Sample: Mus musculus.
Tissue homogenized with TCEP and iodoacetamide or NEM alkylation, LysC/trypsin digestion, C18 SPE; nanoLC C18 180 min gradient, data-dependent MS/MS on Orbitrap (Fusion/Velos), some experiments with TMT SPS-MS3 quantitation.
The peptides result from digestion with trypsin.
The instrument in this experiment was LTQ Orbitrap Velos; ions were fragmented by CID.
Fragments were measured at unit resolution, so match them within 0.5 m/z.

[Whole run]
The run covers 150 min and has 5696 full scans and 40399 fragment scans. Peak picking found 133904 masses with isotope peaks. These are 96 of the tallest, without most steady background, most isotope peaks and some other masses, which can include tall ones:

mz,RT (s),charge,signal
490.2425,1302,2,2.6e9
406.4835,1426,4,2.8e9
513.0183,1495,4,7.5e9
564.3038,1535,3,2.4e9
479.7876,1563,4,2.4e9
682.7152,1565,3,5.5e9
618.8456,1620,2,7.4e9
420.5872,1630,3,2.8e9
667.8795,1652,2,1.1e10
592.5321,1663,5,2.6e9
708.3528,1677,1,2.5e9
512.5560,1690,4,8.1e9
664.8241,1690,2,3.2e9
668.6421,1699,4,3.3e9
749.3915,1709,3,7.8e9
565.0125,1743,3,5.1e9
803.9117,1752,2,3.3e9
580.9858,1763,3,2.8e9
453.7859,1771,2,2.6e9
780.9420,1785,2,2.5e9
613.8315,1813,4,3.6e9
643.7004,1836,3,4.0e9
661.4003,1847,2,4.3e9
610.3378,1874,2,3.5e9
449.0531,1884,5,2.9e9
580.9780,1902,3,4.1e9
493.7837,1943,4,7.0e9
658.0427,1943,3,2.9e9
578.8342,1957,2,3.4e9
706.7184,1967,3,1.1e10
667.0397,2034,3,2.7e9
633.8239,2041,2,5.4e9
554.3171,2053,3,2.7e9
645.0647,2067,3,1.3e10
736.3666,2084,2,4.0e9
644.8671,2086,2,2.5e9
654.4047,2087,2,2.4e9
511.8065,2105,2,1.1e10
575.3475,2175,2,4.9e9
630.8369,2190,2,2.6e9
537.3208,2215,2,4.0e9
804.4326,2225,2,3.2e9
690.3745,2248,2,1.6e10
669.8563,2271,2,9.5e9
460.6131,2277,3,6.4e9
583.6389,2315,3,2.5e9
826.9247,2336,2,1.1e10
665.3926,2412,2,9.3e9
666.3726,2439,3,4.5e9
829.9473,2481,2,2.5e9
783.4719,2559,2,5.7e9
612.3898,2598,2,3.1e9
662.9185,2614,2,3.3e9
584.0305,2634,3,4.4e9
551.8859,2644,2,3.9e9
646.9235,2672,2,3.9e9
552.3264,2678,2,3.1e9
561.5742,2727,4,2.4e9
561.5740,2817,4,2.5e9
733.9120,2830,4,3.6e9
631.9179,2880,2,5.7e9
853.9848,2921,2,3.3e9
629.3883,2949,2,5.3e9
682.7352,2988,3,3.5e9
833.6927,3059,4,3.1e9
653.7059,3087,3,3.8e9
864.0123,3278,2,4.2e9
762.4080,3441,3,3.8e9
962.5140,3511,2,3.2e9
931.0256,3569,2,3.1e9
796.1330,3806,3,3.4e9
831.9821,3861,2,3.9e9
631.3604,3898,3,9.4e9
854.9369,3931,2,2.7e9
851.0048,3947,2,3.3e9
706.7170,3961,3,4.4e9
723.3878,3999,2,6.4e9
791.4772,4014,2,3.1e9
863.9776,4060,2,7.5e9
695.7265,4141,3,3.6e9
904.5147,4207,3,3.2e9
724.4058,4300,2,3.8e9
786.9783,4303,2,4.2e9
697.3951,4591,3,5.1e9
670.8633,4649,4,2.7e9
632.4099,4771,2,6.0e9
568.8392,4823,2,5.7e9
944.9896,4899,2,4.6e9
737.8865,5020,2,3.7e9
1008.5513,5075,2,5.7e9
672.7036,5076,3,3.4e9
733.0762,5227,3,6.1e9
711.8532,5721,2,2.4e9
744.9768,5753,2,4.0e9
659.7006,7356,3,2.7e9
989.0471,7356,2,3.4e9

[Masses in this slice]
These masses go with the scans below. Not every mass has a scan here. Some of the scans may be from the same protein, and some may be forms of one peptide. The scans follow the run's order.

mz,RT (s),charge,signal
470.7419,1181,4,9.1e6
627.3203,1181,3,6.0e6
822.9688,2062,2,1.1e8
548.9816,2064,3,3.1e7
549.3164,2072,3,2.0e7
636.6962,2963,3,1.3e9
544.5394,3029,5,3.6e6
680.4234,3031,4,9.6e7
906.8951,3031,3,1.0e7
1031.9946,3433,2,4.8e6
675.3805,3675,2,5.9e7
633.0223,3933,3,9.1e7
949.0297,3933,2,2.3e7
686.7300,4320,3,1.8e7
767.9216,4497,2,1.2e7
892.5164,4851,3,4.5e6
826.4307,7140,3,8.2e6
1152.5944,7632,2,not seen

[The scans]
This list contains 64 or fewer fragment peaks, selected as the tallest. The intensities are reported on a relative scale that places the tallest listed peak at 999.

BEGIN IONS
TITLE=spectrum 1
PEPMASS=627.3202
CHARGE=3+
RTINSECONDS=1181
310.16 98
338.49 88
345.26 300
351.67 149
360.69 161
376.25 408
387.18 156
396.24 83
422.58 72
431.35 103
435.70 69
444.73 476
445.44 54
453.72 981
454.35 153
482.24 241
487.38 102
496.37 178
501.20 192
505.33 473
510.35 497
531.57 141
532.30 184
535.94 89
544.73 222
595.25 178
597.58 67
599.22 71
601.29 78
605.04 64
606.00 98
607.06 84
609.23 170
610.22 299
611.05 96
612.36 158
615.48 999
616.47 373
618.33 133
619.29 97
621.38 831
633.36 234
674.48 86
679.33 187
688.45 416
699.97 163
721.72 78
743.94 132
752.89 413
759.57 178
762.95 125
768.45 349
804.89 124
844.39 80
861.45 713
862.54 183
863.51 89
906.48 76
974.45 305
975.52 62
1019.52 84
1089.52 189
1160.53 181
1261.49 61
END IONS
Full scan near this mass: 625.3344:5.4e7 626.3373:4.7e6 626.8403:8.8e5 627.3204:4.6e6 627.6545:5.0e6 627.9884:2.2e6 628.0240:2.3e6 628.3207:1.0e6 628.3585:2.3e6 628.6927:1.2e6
Peptide: (+229.16)-DHHTADLC(+125.05)QEK(+229.16)
P(correct): 99%
Protein: Protein-glutamine gamma-glutamyltransferase 2 (Tgm2, P21981)
Fragment matches:
376.25  y1
505.33  y2
633.36  y3
861.45  y4
431.35  y4 2+
974.45  y5
1089.52  y6
1160.53  y7
1261.49  y8
699.97  y9 2+
768.45  y10 2+
345.26  b1
482.24  b2
310.16  b3 2+
360.69  b4 2+
396.24  b5 2+
906.48  b6
453.72  b6 2+
1019.52  b7
510.35  b7 2+
688.45  b9 2+
752.89  b10 2+
844.39  y4-NH3
601.29  b3-H2O
387.18  b5-H2O 2+
444.73  b6-H2O 2+
501.20  b7-H2O 2+
615.48  b8-H2O 2+
679.33  b9-H2O 2+
743.94  b10-H2O 2+
621.38  prec-H2O 3+
862.54  y4 isotope
975.52  y5 isotope

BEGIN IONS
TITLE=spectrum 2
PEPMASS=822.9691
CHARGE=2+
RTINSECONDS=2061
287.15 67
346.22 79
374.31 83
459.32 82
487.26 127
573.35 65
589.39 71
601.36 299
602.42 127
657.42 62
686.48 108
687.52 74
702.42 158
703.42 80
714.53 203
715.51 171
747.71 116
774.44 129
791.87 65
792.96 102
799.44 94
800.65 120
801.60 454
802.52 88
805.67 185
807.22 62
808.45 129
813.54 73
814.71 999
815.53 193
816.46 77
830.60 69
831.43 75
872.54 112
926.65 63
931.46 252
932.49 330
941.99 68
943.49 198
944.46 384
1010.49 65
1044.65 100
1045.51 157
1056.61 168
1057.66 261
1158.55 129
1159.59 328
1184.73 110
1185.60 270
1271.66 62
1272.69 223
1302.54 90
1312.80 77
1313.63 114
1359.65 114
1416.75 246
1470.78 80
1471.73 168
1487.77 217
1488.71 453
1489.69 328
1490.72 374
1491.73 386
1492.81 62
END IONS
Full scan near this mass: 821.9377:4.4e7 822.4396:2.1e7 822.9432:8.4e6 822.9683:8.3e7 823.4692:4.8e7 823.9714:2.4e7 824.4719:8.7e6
Peptide: (+229.16)-GSLNLTQLQQASR
P(correct): 99%
Protein: Huntingtin-interacting protein 1 (Hip1, Q8VD75)
Fragment matches:
589.39  y5
702.42  y6
830.60  y7
931.46  y8
1044.65  y9
1158.55  y10
1271.66  y11
287.15  b1
374.31  b2
487.26  b3
601.36  b4
714.53  b5
815.53  b6
943.49  b7
1056.61  b8
1184.73  b9
1312.80  b10
1470.78  b12
813.54  y7-NH3
926.65  b7-NH3
346.22  a2
459.32  a3
573.35  a4
686.48  a5
602.42  b4 isotope
703.42  y6 isotope
816.46  b6 isotope

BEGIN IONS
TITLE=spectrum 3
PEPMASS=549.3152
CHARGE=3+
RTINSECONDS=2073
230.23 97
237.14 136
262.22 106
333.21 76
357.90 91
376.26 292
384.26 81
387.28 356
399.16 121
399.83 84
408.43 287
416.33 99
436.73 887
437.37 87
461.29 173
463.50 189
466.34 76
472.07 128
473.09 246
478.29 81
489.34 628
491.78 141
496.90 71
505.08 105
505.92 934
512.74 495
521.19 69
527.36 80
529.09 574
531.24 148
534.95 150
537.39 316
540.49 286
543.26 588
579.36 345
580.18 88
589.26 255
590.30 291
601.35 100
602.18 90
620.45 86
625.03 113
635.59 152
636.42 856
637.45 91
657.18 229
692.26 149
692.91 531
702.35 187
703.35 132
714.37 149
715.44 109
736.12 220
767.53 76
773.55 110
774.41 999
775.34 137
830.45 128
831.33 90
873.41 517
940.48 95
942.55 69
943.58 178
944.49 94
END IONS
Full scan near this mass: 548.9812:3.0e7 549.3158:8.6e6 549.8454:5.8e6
Peptide: (+229.16)-GSLNLTQLQQASR via the M+1 peak
P(correct): 90%
Protein: Huntingtin-interacting protein 1 (Hip1, Q8VD75)
Fragment matches:
262.22  y2
333.21  y3
461.29  y4
589.26  y5
702.35  y6
830.45  y7
466.34  y8 2+
636.42  y11 2+
601.35  b4
714.37  b5
408.43  b6 2+
943.58  b7
529.09  b8 2+
657.18  b10 2+
736.12  b12 2+
543.26  prec-H2O 3+
944.49  b7 isotope

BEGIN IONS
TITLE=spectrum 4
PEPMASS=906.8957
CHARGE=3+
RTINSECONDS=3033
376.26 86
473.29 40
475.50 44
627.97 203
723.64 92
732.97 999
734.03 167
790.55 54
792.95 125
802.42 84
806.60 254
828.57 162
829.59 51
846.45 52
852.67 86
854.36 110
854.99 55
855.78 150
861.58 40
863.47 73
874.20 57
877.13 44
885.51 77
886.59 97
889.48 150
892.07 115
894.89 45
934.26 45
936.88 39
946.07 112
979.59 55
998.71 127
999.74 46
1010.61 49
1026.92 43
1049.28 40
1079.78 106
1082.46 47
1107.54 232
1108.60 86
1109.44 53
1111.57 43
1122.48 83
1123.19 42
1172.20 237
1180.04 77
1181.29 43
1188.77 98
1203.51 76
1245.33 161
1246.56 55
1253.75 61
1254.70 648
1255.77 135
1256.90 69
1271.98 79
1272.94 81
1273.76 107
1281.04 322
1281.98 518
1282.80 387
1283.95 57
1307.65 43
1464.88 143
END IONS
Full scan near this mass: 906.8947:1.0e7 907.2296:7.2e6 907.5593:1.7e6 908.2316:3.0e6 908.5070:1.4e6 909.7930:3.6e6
Peptide: (+229.16)-IQK(+229.16)PTLDK(+229.16)PSAETFVK(+229.16)
P(correct): 99%
Protein: Very-long-chain 3-oxoacyl-CoA reductase (Hsd17b12, O70503)
Fragment matches:
376.26  y1
475.50  y2
723.64  y4
852.67  y5
1010.61  y7
1107.54  y8
1464.88  y9
732.97  y9 2+
790.55  y10 2+
946.07  y13 2+
1188.77  y15 2+
792.95  y15 3+
828.57  b3
1254.70  b7
627.97  b7 2+
806.60  b8 2+
854.99  b9 2+
934.26  b11 2+
998.71  b12 2+
1049.28  b13 2+
1122.48  b14 2+
1172.20  b15 2+
829.59  b3 isotope
1108.60  y8 isotope
1255.77  b7 isotope

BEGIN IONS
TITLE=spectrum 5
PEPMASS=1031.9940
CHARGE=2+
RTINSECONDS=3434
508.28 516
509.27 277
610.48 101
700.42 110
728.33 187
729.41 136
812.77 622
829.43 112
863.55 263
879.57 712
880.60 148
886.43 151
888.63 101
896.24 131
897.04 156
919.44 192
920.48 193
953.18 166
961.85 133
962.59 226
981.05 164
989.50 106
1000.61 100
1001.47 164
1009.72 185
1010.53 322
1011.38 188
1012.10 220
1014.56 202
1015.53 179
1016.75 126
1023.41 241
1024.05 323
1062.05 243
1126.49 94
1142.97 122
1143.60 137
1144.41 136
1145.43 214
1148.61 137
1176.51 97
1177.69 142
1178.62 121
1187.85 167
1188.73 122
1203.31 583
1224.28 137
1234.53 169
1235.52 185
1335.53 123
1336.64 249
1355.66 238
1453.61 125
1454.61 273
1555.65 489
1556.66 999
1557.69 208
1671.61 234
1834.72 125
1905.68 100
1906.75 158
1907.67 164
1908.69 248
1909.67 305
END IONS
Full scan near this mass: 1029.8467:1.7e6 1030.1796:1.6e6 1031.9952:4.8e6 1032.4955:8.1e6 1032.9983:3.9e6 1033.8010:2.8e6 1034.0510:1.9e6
Peptide: (+229.16)-YDGYTSC(+125.05)PLVTGYNR
P(correct): 90%
Protein: Sulfide:quinone oxidoreductase, mitochondrial (Sqor, Q9R112)
Fragment matches:
610.48  y5
919.44  y8
1234.53  y10
1335.53  y11
1555.65  y13
508.28  b2
728.33  b4
829.43  b5
1453.61  b10
1126.49  b7-H2O
1336.64  b9-H2O
700.42  a4

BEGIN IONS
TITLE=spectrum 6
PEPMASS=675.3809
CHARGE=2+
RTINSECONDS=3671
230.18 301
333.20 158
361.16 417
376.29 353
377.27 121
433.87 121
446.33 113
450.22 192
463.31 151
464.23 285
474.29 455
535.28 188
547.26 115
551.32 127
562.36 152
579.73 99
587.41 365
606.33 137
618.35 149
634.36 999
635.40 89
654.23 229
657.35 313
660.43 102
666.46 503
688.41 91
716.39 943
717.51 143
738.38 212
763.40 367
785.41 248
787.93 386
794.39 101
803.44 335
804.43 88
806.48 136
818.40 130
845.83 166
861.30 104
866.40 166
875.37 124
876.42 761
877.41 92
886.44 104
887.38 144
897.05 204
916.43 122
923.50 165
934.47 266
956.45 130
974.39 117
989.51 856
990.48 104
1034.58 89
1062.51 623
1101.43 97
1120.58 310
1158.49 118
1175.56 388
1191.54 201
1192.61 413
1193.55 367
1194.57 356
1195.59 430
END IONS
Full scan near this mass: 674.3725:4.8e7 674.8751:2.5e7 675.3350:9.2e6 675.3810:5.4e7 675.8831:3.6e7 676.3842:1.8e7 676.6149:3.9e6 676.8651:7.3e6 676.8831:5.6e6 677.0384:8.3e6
Peptide: (+229.16)-MLLESMQIR
P(correct): 99%
Protein: Unconventional myosin-XIX (Myo19, Q5SV80)
Fragment matches:
547.26  y4
634.36  y5
763.40  y6
876.42  y7
989.51  y8
361.16  b1
474.29  b2
587.41  b3
716.39  b4
803.44  b5
934.47  b6
1062.51  b7
1175.56  b8
785.41  b5-H2O
916.43  b6-H2O
1158.49  b8-NH3
333.20  a1
446.33  a2
688.41  a4
1034.58  a7
666.46  prec-H2O 2+
635.40  y5 isotope
717.51  b4 isotope
804.43  b5 isotope
877.41  y7 isotope
990.48  y8 isotope

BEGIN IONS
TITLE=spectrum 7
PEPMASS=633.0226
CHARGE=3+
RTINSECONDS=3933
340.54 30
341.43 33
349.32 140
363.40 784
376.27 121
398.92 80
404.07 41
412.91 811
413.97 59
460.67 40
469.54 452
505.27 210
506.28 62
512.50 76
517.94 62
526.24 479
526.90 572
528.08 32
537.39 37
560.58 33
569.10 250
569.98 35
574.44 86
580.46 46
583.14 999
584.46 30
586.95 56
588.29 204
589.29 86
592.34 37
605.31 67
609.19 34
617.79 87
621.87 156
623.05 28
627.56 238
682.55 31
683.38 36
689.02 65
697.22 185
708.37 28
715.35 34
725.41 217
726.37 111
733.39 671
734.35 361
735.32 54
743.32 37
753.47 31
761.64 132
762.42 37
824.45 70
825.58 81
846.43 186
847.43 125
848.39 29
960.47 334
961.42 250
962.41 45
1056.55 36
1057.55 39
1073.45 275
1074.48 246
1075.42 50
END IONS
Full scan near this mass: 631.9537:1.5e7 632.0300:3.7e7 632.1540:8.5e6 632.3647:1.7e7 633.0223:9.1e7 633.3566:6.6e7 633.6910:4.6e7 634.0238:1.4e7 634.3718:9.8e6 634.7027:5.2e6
Peptide: (+229.16)-MLNHVLNIC(+125.05)EK(+229.16)
P(correct): 99%
Protein: N-alpha-acetyltransferase 50 (Naa50, Q6PGB6)
Fragment matches:
376.27  y1
505.27  y2
733.39  y3
846.43  y4
960.47  y5
1073.45  y6
537.39  y6 2+
586.95  y7 2+
588.29  b3
725.41  b4
363.40  b4 2+
824.45  b5
412.91  b5 2+
469.54  b6 2+
526.24  b7 2+
583.14  b8 2+
697.22  b9 2+
761.64  b10 2+
715.35  y3-H2O
1056.55  y6-NH3
708.37  b4-NH3
506.28  y2 isotope
589.29  b3 isotope
726.37  b4 isotope
734.35  y3 isotope
847.43  y4 isotope
961.42  y5 isotope

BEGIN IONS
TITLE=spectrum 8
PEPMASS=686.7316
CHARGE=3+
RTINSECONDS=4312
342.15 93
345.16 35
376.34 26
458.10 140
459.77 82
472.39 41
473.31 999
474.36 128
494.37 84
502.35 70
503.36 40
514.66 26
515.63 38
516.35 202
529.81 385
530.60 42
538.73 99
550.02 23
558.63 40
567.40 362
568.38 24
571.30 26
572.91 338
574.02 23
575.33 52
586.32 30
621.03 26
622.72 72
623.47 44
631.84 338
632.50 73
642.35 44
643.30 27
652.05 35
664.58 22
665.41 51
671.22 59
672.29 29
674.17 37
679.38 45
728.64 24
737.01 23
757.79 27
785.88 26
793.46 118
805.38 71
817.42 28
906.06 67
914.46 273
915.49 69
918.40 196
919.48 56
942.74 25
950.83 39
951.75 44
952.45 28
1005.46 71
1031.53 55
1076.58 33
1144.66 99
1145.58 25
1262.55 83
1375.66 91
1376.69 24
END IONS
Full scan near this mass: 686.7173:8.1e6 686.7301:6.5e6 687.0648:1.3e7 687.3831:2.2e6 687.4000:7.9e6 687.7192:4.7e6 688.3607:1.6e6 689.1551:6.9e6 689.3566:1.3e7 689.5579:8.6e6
Peptide: (+229.16)-NPNSYLSAGEIPLPK(+229.16)
P(correct): 99%
Protein: Protein GPR107 (Gpr107, Q8BUV8)
Fragment matches:
376.34  y1
473.31  y2
586.32  y3
342.15  y4 2+
642.35  b4
805.38  b5
918.40  b6
459.77  b6 2+
1005.46  b7
1076.58  b8
538.73  b8 2+
567.40  b9 2+
1262.55  b10
631.84  b10 2+
1375.66  b11
737.01  b12 2+
793.46  b13 2+
665.41  y4-H2O
494.37  b7-H2O 2+
529.81  b8-H2O 2+
622.72  b10-H2O 2+
474.36  y2 isotope
919.48  b6 isotope
1376.69  b11 isotope

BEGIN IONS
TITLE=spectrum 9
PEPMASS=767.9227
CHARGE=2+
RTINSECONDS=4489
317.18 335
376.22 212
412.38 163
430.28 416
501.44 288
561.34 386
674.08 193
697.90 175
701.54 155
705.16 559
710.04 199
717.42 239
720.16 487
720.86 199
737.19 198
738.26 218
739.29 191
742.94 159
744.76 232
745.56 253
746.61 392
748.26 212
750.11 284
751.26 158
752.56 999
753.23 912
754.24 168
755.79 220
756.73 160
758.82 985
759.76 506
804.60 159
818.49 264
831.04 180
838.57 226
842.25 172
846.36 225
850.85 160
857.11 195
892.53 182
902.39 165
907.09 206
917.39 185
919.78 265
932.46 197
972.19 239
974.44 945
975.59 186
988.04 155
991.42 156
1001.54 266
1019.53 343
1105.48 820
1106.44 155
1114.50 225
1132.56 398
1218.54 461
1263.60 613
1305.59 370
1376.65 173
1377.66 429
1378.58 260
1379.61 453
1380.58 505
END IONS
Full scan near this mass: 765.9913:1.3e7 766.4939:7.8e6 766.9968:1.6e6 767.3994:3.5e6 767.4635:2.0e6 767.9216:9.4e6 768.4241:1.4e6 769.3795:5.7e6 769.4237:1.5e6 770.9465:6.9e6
Peptide: (+229.16)-SLMGSINSIMPR
P(correct): 99%
Protein: Very-long-chain 3-oxoacyl-CoA reductase (Hsd17b12, O70503)
Fragment matches:
717.42  y6
917.39  y8
974.44  y9
1105.48  y10
1218.54  y11
317.18  b1
430.28  b2
561.34  b3
818.49  b6
932.46  b7
1019.53  b8
1132.56  b9
1263.60  b10
1001.54  b8-H2O
1114.50  b9-H2O
758.82  prec-H2O 2+
975.59  y9 isotope
1106.44  y10 isotope

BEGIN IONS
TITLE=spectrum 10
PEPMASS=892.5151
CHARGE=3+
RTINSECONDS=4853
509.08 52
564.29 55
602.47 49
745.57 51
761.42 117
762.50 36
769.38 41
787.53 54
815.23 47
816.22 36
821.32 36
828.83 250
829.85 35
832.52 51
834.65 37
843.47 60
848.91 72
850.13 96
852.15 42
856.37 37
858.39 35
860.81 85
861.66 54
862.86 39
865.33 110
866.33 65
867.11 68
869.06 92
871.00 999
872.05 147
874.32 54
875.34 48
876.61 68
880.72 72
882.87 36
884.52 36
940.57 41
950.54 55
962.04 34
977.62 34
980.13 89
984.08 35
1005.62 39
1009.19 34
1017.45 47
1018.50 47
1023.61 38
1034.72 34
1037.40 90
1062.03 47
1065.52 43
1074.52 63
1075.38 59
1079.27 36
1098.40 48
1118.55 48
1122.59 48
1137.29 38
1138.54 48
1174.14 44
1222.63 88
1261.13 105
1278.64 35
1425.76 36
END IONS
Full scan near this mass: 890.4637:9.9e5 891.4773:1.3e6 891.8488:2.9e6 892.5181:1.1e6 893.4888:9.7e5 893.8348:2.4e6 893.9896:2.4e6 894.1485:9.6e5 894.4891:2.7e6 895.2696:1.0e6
Peptide: unassigned

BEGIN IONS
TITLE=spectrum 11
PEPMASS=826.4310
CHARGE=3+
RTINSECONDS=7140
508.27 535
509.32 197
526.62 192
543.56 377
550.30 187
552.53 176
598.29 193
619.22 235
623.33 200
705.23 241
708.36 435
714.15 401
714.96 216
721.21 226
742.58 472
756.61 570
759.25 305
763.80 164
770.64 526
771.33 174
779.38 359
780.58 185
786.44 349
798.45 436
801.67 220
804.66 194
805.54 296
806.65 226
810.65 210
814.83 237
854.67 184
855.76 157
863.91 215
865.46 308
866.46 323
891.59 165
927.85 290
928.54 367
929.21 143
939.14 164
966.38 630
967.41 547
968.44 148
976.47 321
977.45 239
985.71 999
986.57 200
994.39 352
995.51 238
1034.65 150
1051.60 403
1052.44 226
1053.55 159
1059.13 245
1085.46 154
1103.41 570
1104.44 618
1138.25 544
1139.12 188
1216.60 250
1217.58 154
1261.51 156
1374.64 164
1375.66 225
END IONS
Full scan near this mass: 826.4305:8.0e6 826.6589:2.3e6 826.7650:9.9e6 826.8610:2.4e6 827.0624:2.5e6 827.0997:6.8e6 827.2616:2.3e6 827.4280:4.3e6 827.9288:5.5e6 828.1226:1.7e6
Peptide: (+229.16)-DSYIASQGPLLHTIEDFWR
P(correct): 99%
Protein: Receptor-type tyrosine-protein phosphatase alpha (Ptpra, P18052)
Fragment matches:
508.27  y3
623.33  y4
865.46  y6
966.38  y7
1103.41  y8
552.53  y8 2+
1216.60  y9
714.15  y11 2+
742.58  y12 2+
708.36  b4
779.38  b5
866.46  b6
994.39  b7
1051.60  b8
1261.51  b10
1374.64  b11
756.61  b12 2+
863.91  b14 2+
927.85  b15 2+
985.71  b16 2+
1059.13  b17 2+
1085.46  y8-H2O
854.67  b14-H2O 2+
976.47  b7-H2O or b16-H2O 2+
509.32  y3 isotope
780.58  b5 isotope
995.51  b7 isotope
1052.44  b8 isotope
1217.58  y9 isotope

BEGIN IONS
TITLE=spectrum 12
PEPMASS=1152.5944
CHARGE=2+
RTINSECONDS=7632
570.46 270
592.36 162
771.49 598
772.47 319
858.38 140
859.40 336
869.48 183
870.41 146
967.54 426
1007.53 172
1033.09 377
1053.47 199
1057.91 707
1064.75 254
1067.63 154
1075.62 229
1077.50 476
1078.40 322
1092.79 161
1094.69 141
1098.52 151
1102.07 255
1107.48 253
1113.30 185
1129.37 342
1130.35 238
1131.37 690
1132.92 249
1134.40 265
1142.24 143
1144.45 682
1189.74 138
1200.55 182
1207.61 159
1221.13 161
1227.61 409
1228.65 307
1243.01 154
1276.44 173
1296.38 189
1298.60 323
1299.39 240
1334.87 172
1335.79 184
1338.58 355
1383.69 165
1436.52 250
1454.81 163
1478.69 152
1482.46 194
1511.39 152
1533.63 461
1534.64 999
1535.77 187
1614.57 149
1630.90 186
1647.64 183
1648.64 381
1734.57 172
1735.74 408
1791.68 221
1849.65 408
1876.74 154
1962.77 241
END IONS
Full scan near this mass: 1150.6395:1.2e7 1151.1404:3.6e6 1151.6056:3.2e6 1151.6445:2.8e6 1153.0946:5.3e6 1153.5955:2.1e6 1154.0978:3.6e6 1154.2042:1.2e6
Peptide: (+229.16)-ILNSNPVMEAFGNAC(+125.05)TLR
P(correct): 99%
Protein: Unconventional myosin-XIX (Myo19, Q5SV80)
Fragment matches:
859.40  y7
1077.50  y9
1436.52  y12
1533.63  y13
1647.64  y14
570.46  b3
771.49  b5
967.54  b7
1098.52  b8
1227.61  b9
1298.60  b10
1144.45  prec-NH3 2+
772.47  b5 isotope
1078.40  y9 isotope
1228.65  b9 isotope

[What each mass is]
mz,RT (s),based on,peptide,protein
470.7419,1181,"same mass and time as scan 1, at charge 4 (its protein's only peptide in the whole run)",(+229.16)-DHHTADLC(+125.05)QEK(+229.16),Tgm2 (rests on one peptide)
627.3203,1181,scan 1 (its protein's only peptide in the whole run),(+229.16)-DHHTADLC(+125.05)QEK(+229.16),Tgm2 (rests on one peptide)
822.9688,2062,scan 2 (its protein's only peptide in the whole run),(+229.16)-GSLNLTQLQQASR,Hip1 (rests on one peptide)
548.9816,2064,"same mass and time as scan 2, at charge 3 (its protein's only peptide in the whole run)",(+229.16)-GSLNLTQLQQASR,Hip1 (rests on one peptide)
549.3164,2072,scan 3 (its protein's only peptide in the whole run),(+229.16)-GSLNLTQLQQASR via the M+1 peak,Hip1 (rests on one peptide)
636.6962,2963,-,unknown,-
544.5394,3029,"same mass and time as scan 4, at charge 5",(+229.16)-IQK(+229.16)PTLDK(+229.16)PSAETFVK(+229.16),Hsd17b12
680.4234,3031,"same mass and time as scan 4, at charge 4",(+229.16)-IQK(+229.16)PTLDK(+229.16)PSAETFVK(+229.16),Hsd17b12
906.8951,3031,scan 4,(+229.16)-IQK(+229.16)PTLDK(+229.16)PSAETFVK(+229.16),Hsd17b12
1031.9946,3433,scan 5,(+229.16)-YDGYTSC(+125.05)PLVTGYNR,Sqor
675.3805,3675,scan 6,(+229.16)-MLLESMQIR,Myo19
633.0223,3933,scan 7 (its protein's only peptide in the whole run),(+229.16)-MLNHVLNIC(+125.05)EK(+229.16),Naa50 (rests on one peptide)
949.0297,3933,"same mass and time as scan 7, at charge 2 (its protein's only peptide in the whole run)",(+229.16)-MLNHVLNIC(+125.05)EK(+229.16),Naa50 (rests on one peptide)
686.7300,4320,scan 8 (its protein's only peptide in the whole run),(+229.16)-NPNSYLSAGEIPLPK(+229.16),Gpr107 (rests on one peptide)
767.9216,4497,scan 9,(+229.16)-SLMGSINSIMPR,Hsd17b12
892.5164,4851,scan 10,unknown,-
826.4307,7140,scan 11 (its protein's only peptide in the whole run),(+229.16)-DSYIASQGPLLHTIEDFWR,Ptpra (rests on one peptide)
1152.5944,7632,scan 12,(+229.16)-ILNSNPVMEAFGNAC(+125.05)TLR,Myo19

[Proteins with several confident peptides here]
- Scans 4 and 9: 2 peptides of Very-long-chain 3-oxoacyl-CoA reductase (Hsd17b12, O70503). These scans cover residues 242-257 and 276-287 of its 312 residues.
- Scans 6 and 12: 2 peptides of Unconventional myosin-XIX (Myo19, Q5SV80). These scans cover residues 172-189 and 344-352 of its 963 residues.